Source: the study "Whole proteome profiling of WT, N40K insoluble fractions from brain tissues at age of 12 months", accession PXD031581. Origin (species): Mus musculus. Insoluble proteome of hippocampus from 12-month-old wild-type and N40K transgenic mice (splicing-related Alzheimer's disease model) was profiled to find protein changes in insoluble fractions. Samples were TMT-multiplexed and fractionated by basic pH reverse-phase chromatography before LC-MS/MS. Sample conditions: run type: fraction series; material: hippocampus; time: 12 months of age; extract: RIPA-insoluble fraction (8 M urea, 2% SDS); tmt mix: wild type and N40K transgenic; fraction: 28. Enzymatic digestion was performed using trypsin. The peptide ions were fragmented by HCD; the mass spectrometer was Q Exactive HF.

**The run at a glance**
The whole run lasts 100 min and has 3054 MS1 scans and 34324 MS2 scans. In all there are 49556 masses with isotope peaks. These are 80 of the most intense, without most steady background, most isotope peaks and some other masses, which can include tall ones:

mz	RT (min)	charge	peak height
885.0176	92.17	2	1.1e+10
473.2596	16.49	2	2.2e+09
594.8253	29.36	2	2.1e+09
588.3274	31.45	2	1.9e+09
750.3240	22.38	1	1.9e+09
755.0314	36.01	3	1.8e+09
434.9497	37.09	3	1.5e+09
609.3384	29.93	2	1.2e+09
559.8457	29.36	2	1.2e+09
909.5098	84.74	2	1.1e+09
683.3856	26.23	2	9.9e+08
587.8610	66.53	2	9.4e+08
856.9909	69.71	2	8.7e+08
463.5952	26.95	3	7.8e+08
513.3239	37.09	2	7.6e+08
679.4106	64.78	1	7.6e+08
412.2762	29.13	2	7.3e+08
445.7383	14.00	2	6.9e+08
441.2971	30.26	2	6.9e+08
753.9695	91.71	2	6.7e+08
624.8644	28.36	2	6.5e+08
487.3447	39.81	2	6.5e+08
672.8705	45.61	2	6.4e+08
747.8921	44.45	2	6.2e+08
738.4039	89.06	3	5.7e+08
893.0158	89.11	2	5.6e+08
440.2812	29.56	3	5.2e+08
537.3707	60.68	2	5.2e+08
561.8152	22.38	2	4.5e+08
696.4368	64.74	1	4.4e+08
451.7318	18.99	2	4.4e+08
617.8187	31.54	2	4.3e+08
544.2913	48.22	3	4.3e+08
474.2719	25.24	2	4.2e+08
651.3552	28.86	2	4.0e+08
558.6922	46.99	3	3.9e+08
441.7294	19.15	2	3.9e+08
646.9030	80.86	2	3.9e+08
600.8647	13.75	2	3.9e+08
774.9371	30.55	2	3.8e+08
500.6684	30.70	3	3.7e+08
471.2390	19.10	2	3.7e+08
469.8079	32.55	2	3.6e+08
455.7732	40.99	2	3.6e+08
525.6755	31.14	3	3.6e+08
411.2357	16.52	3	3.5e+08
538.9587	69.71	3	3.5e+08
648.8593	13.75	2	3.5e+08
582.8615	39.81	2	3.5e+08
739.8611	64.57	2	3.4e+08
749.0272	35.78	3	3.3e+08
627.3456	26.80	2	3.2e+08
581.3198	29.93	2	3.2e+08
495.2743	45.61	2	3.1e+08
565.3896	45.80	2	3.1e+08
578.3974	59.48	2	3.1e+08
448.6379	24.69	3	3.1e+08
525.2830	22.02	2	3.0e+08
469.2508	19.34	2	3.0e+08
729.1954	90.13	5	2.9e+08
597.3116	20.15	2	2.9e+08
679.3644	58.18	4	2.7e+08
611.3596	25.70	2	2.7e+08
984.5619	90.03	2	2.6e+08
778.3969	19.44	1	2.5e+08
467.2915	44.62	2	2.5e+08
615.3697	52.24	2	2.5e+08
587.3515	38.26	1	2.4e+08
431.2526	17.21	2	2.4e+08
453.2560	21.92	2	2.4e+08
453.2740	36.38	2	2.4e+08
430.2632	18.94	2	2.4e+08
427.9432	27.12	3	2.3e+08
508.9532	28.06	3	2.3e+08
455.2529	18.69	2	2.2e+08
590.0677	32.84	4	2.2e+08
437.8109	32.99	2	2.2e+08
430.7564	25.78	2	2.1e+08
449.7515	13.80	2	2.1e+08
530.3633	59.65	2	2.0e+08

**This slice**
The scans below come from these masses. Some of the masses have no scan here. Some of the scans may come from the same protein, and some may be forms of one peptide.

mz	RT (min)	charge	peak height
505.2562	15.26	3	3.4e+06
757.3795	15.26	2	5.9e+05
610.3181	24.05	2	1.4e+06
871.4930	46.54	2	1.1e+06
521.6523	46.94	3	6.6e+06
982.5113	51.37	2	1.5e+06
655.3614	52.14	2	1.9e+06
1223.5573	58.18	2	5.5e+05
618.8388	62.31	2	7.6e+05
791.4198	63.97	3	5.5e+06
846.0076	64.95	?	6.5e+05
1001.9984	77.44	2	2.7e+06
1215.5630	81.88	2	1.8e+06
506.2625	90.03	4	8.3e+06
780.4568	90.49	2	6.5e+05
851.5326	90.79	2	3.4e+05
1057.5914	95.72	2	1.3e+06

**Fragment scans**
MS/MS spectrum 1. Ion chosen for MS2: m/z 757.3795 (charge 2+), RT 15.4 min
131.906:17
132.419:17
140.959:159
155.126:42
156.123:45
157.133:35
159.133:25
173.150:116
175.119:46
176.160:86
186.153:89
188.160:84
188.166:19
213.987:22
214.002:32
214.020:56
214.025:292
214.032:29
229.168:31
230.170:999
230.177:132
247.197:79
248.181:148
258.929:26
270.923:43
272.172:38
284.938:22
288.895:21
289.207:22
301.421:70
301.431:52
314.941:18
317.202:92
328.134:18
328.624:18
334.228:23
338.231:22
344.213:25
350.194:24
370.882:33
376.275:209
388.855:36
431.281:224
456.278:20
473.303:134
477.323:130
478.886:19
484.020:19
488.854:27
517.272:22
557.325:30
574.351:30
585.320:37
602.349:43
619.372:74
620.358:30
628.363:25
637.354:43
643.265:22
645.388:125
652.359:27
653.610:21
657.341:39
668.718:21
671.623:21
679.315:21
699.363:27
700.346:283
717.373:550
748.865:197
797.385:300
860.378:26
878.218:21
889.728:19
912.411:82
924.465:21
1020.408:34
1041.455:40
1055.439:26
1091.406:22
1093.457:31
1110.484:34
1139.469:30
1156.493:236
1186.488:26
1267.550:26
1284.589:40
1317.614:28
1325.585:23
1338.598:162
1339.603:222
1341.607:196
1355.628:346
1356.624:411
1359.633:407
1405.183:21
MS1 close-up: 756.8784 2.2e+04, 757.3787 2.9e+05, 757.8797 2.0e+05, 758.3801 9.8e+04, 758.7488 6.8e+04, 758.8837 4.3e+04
Leading candidate: (tmt)-SREDC(cam)C(cam)TK(tmt) (firm, 99%)
Fragment annotation: 230.170 (tag ion), 289.207 (a(1)), 317.202 (b(1)), 376.275 (y(1)), 456.278 (b(2)-NH3), 473.303 (b(2)), 477.323 (y(2)), 574.351 (a(3)), 585.320 (b(3)-NH3), 602.349 (b(3)), 637.354 (y(3)), 699.363 (b(4)-H2O), 700.346 (b(4)-NH3), 717.373 (b(4)), 748.865 (precursor-NH3++), 797.385 (y(4)), 860.378 (b(5)-NH3), 912.411 (y(5)), 1020.408 (b(6)-NH3), 1041.455 (y(6))

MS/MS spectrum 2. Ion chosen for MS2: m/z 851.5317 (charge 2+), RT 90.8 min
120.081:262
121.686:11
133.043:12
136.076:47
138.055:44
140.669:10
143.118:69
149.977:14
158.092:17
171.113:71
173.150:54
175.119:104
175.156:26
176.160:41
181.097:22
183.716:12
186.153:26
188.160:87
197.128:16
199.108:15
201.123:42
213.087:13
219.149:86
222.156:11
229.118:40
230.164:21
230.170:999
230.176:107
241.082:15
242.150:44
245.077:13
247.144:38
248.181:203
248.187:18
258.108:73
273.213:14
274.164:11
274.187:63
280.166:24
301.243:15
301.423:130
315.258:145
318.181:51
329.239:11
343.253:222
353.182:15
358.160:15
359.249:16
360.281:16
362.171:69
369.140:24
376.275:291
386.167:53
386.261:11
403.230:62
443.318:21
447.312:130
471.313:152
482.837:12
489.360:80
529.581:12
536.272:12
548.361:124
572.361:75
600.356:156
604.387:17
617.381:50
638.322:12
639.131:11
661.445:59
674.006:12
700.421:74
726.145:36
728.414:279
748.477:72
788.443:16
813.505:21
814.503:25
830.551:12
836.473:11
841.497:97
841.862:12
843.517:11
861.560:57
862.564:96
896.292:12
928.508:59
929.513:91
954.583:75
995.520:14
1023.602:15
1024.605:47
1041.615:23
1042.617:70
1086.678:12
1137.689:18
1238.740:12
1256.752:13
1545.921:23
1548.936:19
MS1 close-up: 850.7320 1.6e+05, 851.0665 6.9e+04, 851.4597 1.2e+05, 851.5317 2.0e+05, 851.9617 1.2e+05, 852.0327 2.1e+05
Leading candidate: (tmt)-LQEQILSLTAK(tmt) (firm, 99%)
Fragment annotation: 230.170 (tag ion), 315.258 (a(1)), 343.253 (b(1)), 359.249 (y(1)-NH3), 376.275 (y(1)), 386.167 (internal QEQ), 443.318 (a(2)), 447.312 (y(2)), 471.313 (b(2)), 548.361 (y(3)), 572.361 (a(3)), 600.356 (b(3)), 661.445 (y(4)), 700.421 (a(4)), 728.414 (b(4)), 748.477 (y(5)), 813.505 (a(5)), 841.497 (b(5)), 861.560 (y(6)), 954.583 (b(6)), 1023.602 (b(7)-H2O), 1041.615 (b(7))

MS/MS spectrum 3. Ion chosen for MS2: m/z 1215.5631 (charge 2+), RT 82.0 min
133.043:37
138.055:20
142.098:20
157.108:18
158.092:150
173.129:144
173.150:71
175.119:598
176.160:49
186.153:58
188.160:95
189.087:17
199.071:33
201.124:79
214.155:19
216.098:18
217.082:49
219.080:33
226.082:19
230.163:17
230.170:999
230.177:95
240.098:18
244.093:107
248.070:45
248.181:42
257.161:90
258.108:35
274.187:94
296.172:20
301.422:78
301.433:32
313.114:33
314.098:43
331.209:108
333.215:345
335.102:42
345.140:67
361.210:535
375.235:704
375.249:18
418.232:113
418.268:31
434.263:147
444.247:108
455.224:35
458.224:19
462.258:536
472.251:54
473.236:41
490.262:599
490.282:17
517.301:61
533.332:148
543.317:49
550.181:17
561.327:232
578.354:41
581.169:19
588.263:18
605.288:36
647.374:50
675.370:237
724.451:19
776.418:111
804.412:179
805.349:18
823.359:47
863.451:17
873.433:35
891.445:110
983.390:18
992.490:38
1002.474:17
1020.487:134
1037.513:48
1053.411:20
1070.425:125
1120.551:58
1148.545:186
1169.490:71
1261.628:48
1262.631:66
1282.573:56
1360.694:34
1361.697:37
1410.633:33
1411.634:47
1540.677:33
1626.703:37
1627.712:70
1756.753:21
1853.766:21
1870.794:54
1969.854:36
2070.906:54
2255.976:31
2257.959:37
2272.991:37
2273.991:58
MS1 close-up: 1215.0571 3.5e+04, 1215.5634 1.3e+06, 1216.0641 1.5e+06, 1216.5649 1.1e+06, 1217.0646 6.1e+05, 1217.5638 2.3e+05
Leading candidate: (tmt)-MTVNESEQLVSC(cam)SMDDTVR (firm, 99%)
Fragment annotation: 133.043 (Imm-C(cam)), 157.108 (y(1)-H2O), 158.092 (y(1)-NH3), 173.129 (internal TV-CO), 175.119 (y(1)), 189.087 (internal ES-CO), 199.071 (internal ES-H2O), 201.124 (internal TV), 216.098 (internal NE-CO), 217.082 (internal ES), 219.080 (internal SM), 226.082 (internal NE-H2O), 230.170 (tag ion), 240.098 (internal EQ-H2O), 244.093 (internal NE), 248.070 (internal SC(cam)), 257.161 (y(2)-NH3), 258.108 (internal EQ), 274.187 (y(2)), 333.215 (a(1)), 335.102 (internal SC(cam)S), 345.140 (internal SEQ), 361.210 (b(1)), 375.235 (y(3)), 434.263 (a(2)), 444.247 (b(2)-H2O), 458.224 (internal SEQL), 462.258 (b(2)), 472.251 (y(4)-H2O), 473.236 (y(4)-NH3), 490.262 (y(4)), 533.332 (a(3)), 543.317 (b(3)-H2O), 561.327 (b(3)), 588.263 (y(5)-NH3), 605.288 (y(5)), 647.374 (a(4)), 675.370 (b(4)), 776.418 (a(5)), 804.412 (b(5)), 805.349 (y(7)-H2O), 823.359 (y(7)), 863.451 (a(6)), 873.433 (b(6)-H2O), 891.445 (b(6)), 983.390 (y(8)), 992.490 (a(7)), 1002.474 (b(7)-H2O), 1020.487 (b(7)), 1070.425 (y(9)), 1120.551 (a(8)), 1148.545 (b(8)), 1169.490 (y(10)), 1261.628 (b(9)), 1262.631 (b(9) isotope), 1282.573 (y(11)), 1360.694 (b(10)), 1361.697 (b(10) isotope), 1410.633 (y(12)), 1411.634 (y(12) isotope), 1626.703 (y(14)), 1627.712 (y(14) isotope)

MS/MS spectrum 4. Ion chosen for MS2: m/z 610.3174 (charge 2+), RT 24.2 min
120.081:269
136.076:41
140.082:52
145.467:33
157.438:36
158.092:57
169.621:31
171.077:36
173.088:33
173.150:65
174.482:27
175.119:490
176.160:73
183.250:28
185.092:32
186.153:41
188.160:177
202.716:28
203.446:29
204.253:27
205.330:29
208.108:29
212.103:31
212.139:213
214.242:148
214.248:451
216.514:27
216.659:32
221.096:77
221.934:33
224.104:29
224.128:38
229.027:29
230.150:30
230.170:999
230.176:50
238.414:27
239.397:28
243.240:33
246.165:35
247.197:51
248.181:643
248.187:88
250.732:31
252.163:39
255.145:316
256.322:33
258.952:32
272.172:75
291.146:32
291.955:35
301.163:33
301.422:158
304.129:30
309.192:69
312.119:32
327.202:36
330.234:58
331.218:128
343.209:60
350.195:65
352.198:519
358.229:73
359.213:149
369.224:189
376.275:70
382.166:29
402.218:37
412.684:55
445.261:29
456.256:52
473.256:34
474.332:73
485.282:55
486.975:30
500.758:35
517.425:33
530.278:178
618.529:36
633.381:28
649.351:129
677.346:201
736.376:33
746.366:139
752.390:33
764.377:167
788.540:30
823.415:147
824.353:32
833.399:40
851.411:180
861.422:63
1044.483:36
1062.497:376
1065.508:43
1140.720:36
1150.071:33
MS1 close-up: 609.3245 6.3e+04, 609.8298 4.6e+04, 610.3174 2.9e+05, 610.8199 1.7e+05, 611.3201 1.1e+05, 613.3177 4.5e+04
Leading candidate: (tmt)-ENGFSSPPR (firm, 99%)
Fragment annotation: 120.081 (Imm-F), 158.092 (y(1)-NH3), 175.119 (y(1)), 230.170 (tag ion), 255.145 (y(2)-NH3), 272.172 (y(2)), 331.218 (a(1)), 352.198 (y(3)-NH3), 359.213 (b(1)), 369.224 (y(3)), 445.261 (a(2)), 456.256 (y(4)), 473.256 (b(2)), 530.278 (b(3)), 649.351 (a(4)), 677.346 (b(4)), 746.366 (b(5)-H2O), 764.377 (b(5)), 823.415 (a(6)), 833.399 (b(6)-H2O), 851.411 (b(6)), 861.422 (y(8))

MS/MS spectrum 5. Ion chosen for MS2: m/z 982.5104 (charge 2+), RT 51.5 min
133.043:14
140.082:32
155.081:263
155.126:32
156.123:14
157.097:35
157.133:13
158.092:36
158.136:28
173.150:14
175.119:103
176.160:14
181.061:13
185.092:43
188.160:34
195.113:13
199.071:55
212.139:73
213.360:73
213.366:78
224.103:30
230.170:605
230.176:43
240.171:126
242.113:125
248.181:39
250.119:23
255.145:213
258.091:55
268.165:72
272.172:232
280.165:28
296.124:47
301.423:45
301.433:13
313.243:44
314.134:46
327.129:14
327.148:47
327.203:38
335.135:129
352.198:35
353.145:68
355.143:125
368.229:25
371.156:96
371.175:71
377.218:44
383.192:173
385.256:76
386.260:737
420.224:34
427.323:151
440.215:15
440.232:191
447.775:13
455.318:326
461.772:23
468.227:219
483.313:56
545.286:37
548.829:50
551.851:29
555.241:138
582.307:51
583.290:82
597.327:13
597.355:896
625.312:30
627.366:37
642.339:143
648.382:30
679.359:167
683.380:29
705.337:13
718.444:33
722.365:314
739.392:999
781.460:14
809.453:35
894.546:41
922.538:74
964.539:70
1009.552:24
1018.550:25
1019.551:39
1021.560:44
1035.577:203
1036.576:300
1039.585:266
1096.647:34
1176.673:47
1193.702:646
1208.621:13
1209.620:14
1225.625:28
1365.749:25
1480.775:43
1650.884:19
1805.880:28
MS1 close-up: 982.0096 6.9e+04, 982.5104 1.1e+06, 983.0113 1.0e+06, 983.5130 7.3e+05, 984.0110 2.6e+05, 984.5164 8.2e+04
Leading candidate: (ac)-SSPGIDGDPK(tmt)PPC(cam)LPR (firm, 99%)
Fragment annotation: 133.043 (Imm-C(cam)), 155.081 (internal PG), 157.097 (internal SP-CO), 158.092 (y(1)-NH3), 175.119 (y(1)), 185.092 (internal SP), 195.113 (internal PP), 199.071 (b(2)-H2O), 224.103 (internal SPG-H2O), 230.170 (tag ion), 242.113 (internal SPG), 255.145 (y(2)-NH3), 258.091 (internal PC(cam)), 268.165 (internal PGI), 272.172 (y(2)), 296.124 (b(3)-H2O), 314.134 (b(3)), 353.145 (b(4)-H2O), 355.143 (internal PPC(cam)), 368.229 (y(3)-NH3), 371.156 (b(4)), 371.175 (internal PC(cam)L), 383.192 (internal PGID), 385.256 (y(3)), 427.323 (internal PK(tmt)-CO), 440.215 (internal PGIDG), 455.318 (internal PK(tmt)), 468.227 (internal PPC(cam)L), 545.286 (y(4)), 555.241 (internal PGIDGD), 597.355 (y(8)++), 625.312 (y(5)-NH3), 627.366 (internal GDPK(tmt)), 642.339 (y(5)), 683.380 (y(10)++), 722.365 (y(6)-NH3), 739.392 (y(6)), 809.453 (internal PK(tmt)PPC(cam)), 922.538 (internal PK(tmt)PPC(cam)L), 1096.647 (y(7)), 1176.673 (y(8)-NH3), 1193.702 (y(8)), 1225.625 (b(10)), 1365.749 (y(10)), 1480.775 (y(11)), 1650.884 (y(13))

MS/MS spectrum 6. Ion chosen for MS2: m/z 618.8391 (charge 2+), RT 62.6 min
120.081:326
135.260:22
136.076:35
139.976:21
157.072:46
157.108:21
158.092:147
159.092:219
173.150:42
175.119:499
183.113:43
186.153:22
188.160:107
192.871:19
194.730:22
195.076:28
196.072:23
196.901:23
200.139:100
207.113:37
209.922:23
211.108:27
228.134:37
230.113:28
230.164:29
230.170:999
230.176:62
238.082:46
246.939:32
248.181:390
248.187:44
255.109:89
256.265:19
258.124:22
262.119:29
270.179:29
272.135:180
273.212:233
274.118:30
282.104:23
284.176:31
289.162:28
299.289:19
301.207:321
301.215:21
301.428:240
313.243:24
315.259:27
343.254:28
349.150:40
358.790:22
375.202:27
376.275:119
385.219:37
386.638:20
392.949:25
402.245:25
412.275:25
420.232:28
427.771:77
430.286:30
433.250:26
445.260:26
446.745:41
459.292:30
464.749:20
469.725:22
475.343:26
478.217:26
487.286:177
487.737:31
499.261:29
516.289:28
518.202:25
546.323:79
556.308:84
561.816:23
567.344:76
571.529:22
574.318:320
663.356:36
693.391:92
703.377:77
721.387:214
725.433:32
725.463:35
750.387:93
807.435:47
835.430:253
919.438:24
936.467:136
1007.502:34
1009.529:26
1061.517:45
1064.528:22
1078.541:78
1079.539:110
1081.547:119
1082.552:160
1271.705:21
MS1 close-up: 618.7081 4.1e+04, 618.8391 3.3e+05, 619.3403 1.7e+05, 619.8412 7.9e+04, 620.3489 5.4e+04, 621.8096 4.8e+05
Leading candidate: (tmt)-AWSFNINR (firm, 99%)
Fragment annotation: 120.081 (Imm-F), 157.108 (y(1)-H2O), 158.092 (y(1)-NH3), 159.092 (Imm-W), 175.119 (y(1)), 200.139 (internal NI-CO), 228.134 (internal NI), 230.170 (tag ion), 262.119 (internal FN), 272.135 (y(2)-NH3), 273.212 (a(1)), 274.118 (internal WS), 289.162 (y(2)), 301.207 (b(1)), 349.150 (internal SFN), 375.202 (internal FNI), 385.219 (y(3)-NH3), 402.245 (y(3)), 459.292 (a(2)), 487.286 (b(2)), 499.261 (y(4)-NH3), 516.289 (y(4)), 546.323 (a(3)), 556.308 (b(3)-H2O), 574.318 (b(3)), 663.356 (y(5)), 693.391 (a(4)), 703.377 (b(4)-H2O), 721.387 (b(4)), 750.387 (y(6)), 807.435 (a(5)), 835.430 (b(5)), 919.438 (y(7)-NH3), 936.467 (y(7))

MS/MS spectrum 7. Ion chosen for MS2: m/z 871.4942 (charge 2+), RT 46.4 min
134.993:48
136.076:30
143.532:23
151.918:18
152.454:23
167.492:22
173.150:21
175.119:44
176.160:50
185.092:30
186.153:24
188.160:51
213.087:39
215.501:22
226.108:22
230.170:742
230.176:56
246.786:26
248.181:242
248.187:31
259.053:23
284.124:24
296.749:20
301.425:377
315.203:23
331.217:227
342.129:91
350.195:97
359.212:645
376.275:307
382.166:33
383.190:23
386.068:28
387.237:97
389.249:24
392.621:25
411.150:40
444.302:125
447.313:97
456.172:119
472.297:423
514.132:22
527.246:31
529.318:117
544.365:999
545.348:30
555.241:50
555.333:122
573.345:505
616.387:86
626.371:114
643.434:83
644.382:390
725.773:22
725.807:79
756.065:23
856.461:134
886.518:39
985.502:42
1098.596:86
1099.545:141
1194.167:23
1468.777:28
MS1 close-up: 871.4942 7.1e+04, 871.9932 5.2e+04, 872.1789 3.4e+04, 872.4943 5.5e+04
Leading candidate: (tmt)-ELTAPDENVPAK(tmt) (firm, 99%)
Fragment annotation: 185.092 (internal PD-CO), 213.087 (internal PD), 230.170 (tag ion), 284.124 (internal APD), 331.217 (a(1)), 342.129 (internal PDE), 359.212 (b(1)), 376.275 (y(1)), 444.302 (a(2)), 447.313 (y(2)), 456.172 (internal PDEN), 472.297 (b(2)), 544.365 (y(3)), 545.348 (a(3)), 555.241 (internal PDENV), 555.333 (b(3)-H2O), 573.345 (b(3)), 616.387 (a(4)), 626.371 (b(4)-H2O), 643.434 (y(4)), 644.382 (b(4)), 856.461 (b(6)), 886.518 (y(6)), 985.502 (b(7)), 1098.596 (y(8)), 1099.545 (b(8))

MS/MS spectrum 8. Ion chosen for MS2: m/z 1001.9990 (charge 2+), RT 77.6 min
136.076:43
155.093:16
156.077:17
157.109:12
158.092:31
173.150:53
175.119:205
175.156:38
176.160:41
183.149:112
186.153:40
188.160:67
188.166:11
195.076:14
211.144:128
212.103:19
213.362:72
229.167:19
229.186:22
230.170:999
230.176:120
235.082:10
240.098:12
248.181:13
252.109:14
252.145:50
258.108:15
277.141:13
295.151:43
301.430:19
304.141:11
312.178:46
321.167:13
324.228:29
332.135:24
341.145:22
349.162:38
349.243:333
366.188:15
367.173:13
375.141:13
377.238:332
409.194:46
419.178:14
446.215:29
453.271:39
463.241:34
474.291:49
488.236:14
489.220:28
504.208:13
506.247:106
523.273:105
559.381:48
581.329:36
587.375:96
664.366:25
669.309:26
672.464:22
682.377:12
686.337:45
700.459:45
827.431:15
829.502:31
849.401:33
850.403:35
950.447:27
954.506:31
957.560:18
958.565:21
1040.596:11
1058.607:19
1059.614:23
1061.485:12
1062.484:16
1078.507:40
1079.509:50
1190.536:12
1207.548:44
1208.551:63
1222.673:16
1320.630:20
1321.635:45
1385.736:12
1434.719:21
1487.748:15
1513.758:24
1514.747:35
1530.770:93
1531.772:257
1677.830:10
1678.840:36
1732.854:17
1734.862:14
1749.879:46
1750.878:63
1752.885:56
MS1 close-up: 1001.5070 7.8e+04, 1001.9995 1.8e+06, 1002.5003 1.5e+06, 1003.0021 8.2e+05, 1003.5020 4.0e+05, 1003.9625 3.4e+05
Leading candidate: unidentified

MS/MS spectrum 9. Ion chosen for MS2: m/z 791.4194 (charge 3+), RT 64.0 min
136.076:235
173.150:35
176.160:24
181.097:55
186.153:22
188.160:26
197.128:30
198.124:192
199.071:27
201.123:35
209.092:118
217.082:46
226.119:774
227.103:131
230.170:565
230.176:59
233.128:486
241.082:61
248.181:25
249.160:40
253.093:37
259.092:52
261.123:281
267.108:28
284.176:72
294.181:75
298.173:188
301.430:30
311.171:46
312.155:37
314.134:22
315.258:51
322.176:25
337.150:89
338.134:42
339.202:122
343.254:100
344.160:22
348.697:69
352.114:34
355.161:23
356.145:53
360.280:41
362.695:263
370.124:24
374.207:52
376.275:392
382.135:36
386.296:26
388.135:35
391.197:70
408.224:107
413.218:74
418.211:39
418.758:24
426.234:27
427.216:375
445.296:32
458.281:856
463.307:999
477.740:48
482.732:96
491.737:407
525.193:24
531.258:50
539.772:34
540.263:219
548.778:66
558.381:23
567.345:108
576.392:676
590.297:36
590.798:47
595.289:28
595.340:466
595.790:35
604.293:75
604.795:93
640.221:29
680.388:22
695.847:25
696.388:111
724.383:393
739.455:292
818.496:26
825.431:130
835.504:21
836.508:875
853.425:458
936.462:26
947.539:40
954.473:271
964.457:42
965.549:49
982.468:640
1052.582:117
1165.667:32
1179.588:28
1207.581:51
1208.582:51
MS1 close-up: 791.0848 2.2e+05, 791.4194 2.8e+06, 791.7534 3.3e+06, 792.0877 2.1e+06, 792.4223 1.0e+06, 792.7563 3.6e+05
Leading candidate: (tmt)-LDHEEEPQLSEPYLSK(tmt) (firm, 99%)
Fragment annotation: 136.076 (Imm-Y), 198.124 (internal PQ-CO), 199.071 (internal SE-H2O), 201.123 (internal LS), 209.092 (internal EP-H2O), 217.082 (internal SE), 226.119 (internal PQ), 227.103 (internal EP), 230.170 (tag ion), 233.128 (internal PY-CO), 241.082 (internal EE-H2O), 253.093 (internal DH), 259.092 (internal EE), 261.123 (internal PY), 267.108 (internal HE), 298.173 (b(3)++), 314.134 (internal SEP), 315.258 (a(1)), 337.150 (internal EPQ-H2O), 338.134 (internal EEP-H2O), 339.202 (internal PQL), 343.254 (b(1)), 355.161 (internal EPQ), 356.145 (internal EEP), 362.695 (b(4)++), 370.124 (internal EEE-H2O), 374.207 (internal PYL), 376.275 (y(1)), 382.135 (internal DHE), 388.135 (internal EEE), 418.211 (b(5)-H2O++), 418.758 (y(5)++), 426.234 (internal PQLS), 427.216 (b(5)++), 445.296 (y(2)-H2O), 458.281 (b(2)), 463.307 (y(2)), 482.732 (b(6)-H2O++), 491.737 (b(6)++), 525.193 (internal HEEE), 531.258 (b(7)-H2O++), 540.263 (b(7)++), 558.381 (y(3)-H2O), 567.345 (a(3)), 576.392 (y(3)), 595.289 (b(8)-H2O++), 595.340 (b(3)), 595.790 (b(8)-H2O++ isotope), 604.293 (b(8)++), 604.795 (b(8)++ isotope), 696.388 (a(4)), 724.383 (b(4)), 739.455 (y(4)), 818.496 (y(5)-H2O), 825.431 (a(5)), 836.508 (y(5)), 853.425 (b(5)), 947.539 (y(6)-H2O), 954.473 (a(6)), 964.457 (b(6)-H2O), 965.549 (y(6)), 982.468 (b(6)), 1052.582 (y(7)), 1165.667 (y(8)), 1179.588 (a(8)), 1207.581 (b(8)), 1208.582 (b(8) isotope)

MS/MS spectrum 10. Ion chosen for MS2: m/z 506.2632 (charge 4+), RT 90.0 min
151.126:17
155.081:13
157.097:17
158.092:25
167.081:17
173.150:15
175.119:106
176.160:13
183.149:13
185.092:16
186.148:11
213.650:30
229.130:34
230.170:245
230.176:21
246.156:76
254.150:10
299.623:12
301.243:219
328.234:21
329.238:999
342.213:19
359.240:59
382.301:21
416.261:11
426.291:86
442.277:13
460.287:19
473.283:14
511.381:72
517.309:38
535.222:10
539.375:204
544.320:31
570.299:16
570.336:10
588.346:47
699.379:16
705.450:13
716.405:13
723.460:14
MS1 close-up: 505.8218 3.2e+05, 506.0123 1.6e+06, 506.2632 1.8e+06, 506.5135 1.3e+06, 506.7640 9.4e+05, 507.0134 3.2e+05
Leading candidate: no reliable match

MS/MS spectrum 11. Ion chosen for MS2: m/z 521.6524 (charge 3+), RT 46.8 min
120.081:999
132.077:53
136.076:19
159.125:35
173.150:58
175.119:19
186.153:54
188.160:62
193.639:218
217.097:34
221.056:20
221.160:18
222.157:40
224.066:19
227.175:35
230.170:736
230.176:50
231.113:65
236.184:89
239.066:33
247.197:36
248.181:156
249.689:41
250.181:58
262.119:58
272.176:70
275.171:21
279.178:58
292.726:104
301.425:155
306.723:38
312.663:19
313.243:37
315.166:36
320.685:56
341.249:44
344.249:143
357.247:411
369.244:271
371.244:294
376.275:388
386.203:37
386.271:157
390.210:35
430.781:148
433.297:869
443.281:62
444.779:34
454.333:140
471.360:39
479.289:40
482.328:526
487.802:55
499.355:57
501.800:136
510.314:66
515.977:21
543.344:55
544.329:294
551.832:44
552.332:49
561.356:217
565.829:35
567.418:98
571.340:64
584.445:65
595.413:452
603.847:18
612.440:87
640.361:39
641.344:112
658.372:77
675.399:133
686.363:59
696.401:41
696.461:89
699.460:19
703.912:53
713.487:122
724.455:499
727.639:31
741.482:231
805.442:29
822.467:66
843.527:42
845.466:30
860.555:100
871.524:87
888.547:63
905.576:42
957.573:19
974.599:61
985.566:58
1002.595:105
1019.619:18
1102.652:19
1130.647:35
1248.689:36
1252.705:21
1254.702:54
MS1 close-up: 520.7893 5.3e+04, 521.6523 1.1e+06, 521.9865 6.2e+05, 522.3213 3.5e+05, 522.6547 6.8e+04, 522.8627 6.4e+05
Leading candidate: (tmt)-RLLEFNQGK(tmt) (firm, 99%)
Fragment annotation: 120.081 (Imm-F), 193.639 (b(1)++), 227.175 (internal LL), 230.170 (tag ion), 250.181 (b(2)++), 262.119 (internal FN), 306.723 (b(3)++), 371.244 (b(4)++), 376.275 (y(1)), 386.271 (b(1)), 433.297 (y(2)), 444.779 (b(5)++), 471.360 (a(2)), 482.328 (b(2)-NH3), 499.355 (b(2)), 501.800 (b(6)++), 515.977 (precursor-NH3+++), 543.344 (y(3)-H2O), 544.329 (y(3)-NH3), 561.356 (y(3)), 565.829 (b(7)++), 584.445 (a(3)), 595.413 (b(3)-NH3), 612.440 (b(3)), 658.372 (y(4)-NH3), 675.399 (y(4)), 713.487 (a(4)), 724.455 (b(4)-NH3), 741.482 (b(4)), 805.442 (y(5)-NH3), 822.467 (y(5)), 860.555 (a(5)), 871.524 (b(5)-NH3), 888.547 (b(5)), 974.599 (a(6)), 985.566 (b(6)-NH3), 1002.595 (b(6)), 1102.652 (a(7)), 1130.647 (b(7))

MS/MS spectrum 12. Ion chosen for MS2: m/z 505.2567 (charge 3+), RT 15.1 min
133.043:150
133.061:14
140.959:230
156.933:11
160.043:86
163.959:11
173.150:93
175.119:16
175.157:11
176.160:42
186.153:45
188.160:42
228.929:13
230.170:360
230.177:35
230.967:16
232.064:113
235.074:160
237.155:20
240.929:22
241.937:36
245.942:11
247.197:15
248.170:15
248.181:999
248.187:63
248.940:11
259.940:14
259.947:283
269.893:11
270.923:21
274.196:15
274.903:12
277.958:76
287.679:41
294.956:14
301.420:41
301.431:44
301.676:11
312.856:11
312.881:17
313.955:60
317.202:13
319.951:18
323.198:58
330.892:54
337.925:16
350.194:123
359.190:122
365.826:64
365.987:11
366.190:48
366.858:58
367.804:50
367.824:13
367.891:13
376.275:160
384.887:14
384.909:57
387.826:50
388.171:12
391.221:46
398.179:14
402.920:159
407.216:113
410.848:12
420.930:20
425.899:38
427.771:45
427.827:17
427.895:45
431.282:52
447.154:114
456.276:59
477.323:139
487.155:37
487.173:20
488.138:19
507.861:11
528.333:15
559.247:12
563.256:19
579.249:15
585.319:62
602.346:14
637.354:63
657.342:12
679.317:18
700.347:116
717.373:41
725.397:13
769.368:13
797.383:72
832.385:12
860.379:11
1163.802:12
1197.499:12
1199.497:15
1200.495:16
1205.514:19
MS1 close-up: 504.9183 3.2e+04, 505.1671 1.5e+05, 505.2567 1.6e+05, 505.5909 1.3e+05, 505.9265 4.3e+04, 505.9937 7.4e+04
The same neutral mass as scan 1, at another charge and at about the same time. Recurring here: scan 1's b(1), b(3), b(4), y(1), y(2), y(3) and y(4).
Leading candidate: (tmt)-SREDC(cam)C(cam)TK(tmt) (firm, 99%)
Fragment annotation: 133.043 (Imm-C(cam)), 230.170 (tag ion), 237.155 (b(2)++), 301.676 (b(3)++), 317.202 (b(1)), 359.190 (b(4)++), 376.275 (y(1)), 456.276 (b(2)-NH3), 477.323 (y(2)), 585.319 (b(3)-NH3), 602.346 (b(3)), 637.354 (y(3)), 700.347 (b(4)-NH3), 717.373 (b(4)), 797.383 (y(4)), 860.379 (b(5)-NH3)

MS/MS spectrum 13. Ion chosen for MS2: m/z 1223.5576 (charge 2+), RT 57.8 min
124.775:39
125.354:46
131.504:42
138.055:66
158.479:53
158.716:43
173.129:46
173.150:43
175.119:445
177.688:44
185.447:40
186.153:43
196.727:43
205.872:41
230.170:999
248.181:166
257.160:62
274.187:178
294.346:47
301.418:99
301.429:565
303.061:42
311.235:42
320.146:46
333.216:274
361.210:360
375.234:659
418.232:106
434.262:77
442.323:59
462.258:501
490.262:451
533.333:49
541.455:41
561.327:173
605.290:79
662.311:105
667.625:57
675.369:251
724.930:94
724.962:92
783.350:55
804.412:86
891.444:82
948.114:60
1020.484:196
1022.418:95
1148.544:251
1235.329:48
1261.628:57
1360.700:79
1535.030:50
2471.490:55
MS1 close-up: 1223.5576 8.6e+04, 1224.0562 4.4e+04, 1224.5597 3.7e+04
Compared with scan 3, the neutral mass is about 15.99 Da heavier. Shared peaks include scan 3's b(8), b(9), b(10), y(1), y(2), y(3), y(4) and y(5).
Leading candidate: (tmt)-MTVNESEQLVSC(cam)SM(ox)DDTVR (firm, 99%)
Fragment annotation: 175.119 (y(1)), 230.170 (tag ion), 257.160 (y(2)-NH3), 274.187 (y(2)), 333.216 (a(1)), 361.210 (b(1)), 375.234 (y(3)), 434.262 (a(2)), 462.258 (b(2)), 490.262 (y(4)), 533.333 (a(3)), 561.327 (b(3)), 605.290 (y(5)), 675.369 (b(4)), 804.412 (b(5)), 891.444 (b(6)), 1020.484 (b(7)), 1022.418 (y(9)-CH4SO), 1148.544 (b(8)), 1261.628 (b(9)), 1360.700 (b(10))

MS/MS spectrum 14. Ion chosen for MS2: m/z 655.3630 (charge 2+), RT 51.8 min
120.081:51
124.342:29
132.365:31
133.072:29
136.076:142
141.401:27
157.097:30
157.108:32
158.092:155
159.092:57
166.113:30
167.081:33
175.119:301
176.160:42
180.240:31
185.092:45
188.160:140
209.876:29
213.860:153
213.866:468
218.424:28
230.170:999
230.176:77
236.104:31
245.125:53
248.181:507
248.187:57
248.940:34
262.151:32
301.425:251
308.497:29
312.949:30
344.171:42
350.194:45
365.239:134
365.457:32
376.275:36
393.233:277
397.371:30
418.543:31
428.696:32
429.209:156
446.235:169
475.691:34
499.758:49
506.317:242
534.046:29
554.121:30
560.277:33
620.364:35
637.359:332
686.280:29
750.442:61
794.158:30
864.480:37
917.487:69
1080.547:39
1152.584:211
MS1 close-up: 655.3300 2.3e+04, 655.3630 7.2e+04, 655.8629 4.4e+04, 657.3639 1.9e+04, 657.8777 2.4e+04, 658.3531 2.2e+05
Leading candidate: (tmt)-YIMLNPSSR (firm, 99%)
Fragment annotation: 136.076 (Imm-Y), 157.108 (y(1)-H2O), 158.092 (y(1)-NH3), 175.119 (y(1)), 230.170 (tag ion), 245.125 (y(2)-NH3), 262.151 (y(2)), 365.239 (a(1)), 393.233 (b(1)), 429.209 (y(4)-NH3), 446.235 (y(4)), 506.317 (b(2)), 560.277 (y(5)), 637.359 (b(3)), 750.442 (b(4)), 864.480 (b(5)), 917.487 (y(8))

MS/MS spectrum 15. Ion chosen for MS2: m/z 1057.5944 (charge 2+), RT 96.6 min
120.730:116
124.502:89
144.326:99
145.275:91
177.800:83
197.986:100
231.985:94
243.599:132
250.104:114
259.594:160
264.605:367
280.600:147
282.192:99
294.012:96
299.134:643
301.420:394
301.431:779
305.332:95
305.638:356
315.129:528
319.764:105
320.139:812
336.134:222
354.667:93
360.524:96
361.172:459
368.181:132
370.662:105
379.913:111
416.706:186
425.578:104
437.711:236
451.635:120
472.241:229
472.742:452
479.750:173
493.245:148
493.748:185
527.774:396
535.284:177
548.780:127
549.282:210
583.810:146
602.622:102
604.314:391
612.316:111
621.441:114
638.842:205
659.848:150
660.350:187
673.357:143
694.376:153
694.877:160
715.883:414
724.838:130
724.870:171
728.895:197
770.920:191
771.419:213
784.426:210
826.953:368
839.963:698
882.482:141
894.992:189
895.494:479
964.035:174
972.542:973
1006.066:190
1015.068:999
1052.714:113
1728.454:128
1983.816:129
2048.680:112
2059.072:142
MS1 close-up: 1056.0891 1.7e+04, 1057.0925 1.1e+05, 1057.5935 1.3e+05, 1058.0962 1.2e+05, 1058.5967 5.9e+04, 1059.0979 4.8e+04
Leading candidate: no peptide assigned

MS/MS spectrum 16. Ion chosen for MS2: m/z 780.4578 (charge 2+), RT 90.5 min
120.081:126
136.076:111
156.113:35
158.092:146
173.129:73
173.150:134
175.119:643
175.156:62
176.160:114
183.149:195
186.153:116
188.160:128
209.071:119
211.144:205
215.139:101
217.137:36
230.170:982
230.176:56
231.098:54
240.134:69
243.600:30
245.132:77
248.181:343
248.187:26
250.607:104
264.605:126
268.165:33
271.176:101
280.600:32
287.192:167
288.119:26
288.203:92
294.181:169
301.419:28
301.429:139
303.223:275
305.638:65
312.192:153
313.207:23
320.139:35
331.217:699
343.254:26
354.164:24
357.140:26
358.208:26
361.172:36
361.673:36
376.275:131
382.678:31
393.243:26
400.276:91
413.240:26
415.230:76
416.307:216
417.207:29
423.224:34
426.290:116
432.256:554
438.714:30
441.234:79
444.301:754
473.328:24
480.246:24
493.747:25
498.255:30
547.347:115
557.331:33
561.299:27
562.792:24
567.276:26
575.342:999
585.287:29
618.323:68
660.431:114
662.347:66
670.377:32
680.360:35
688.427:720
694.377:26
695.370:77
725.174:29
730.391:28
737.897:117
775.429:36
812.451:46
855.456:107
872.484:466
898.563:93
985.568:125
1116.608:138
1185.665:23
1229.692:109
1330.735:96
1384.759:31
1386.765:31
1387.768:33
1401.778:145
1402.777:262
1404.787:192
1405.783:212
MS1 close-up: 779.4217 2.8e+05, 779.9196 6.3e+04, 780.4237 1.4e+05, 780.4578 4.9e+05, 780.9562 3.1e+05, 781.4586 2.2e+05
Leading candidate: (tmt)-TLMLPLTEGSLR (firm, 99%)
Fragment annotation: 158.092 (y(1)-NH3), 175.119 (y(1)), 183.149 (internal LP-CO), 211.144 (internal LP), 215.139 (internal LT), 217.137 (internal LM-CO), 230.170 (tag ion), 231.098 (internal TE), 245.132 (internal LM), 271.176 (y(2)-NH3), 288.119 (internal TEG), 288.203 (y(2)), 294.181 (internal PLT-H2O), 303.223 (a(1)), 312.192 (internal PLT), 331.217 (b(1)), 358.208 (y(3)-NH3), 415.230 (y(4)-NH3), 416.307 (a(2)), 426.290 (b(2)-H2O), 432.256 (y(4)), 441.234 (internal PLTE), 444.301 (b(2)), 498.255 (internal PLTEG), 547.347 (a(3)), 557.331 (b(3)-H2O), 561.299 (y(5)), 575.342 (b(3)), 585.287 (internal PLTEGS), 660.431 (a(4)), 662.347 (y(6)), 688.427 (b(4)), 775.429 (y(7)), 855.456 (y(8)-NH3), 872.484 (y(8)), 898.563 (b(6)), 985.568 (y(9)), 1116.608 (y(10)), 1185.665 (b(9)), 1229.692 (y(11))

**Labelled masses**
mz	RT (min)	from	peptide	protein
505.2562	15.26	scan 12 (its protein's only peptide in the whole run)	(tmt)-SREDC(cam)C(cam)TK(tmt)	Gpm6b (rests on one peptide)
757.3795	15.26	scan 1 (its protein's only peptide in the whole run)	(tmt)-SREDC(cam)C(cam)TK(tmt)	Gpm6b (rests on one peptide)
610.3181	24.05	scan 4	(tmt)-ENGFSSPPR	Top1
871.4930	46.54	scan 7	(tmt)-ELTAPDENVPAK(tmt)	Top1
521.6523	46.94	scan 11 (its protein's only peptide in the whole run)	(tmt)-RLLEFNQGK(tmt)	Gars1 (rests on one peptide)
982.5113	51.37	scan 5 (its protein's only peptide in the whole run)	(ac)-SSPGIDGDPK(tmt)PPC(cam)LPR	Fbxl16 (rests on one peptide)
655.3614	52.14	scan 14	(tmt)-YIMLNPSSR	Top1
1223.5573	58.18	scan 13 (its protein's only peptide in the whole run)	(tmt)-MTVNESEQLVSC(cam)SM(ox)DDTVR	Wdr1 (rests on one peptide)
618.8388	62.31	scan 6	(tmt)-AWSFNINR	Nadk2
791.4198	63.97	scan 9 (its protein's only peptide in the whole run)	(tmt)-LDHEEEPQLSEPYLSK(tmt)	Gdap1l1 (rests on one peptide)
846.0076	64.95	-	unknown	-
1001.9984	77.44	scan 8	unknown	-
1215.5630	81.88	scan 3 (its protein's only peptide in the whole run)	(tmt)-MTVNESEQLVSC(cam)SMDDTVR	Wdr1 (rests on one peptide)
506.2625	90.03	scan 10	unknown	-
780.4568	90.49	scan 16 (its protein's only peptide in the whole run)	(tmt)-TLMLPLTEGSLR	Miga2 (rests on one peptide)
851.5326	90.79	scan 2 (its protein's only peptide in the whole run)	(tmt)-LQEQILSLTAK(tmt)	Mllt6 (rests on one peptide)
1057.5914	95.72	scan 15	unknown	-

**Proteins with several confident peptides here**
- Scans 4, 7 and 14: 3 peptides of DNA topoisomerase 1 (Top1, Q04750). These scans cover residues 109-117, 428-436 and 606-617 of its 767 residues.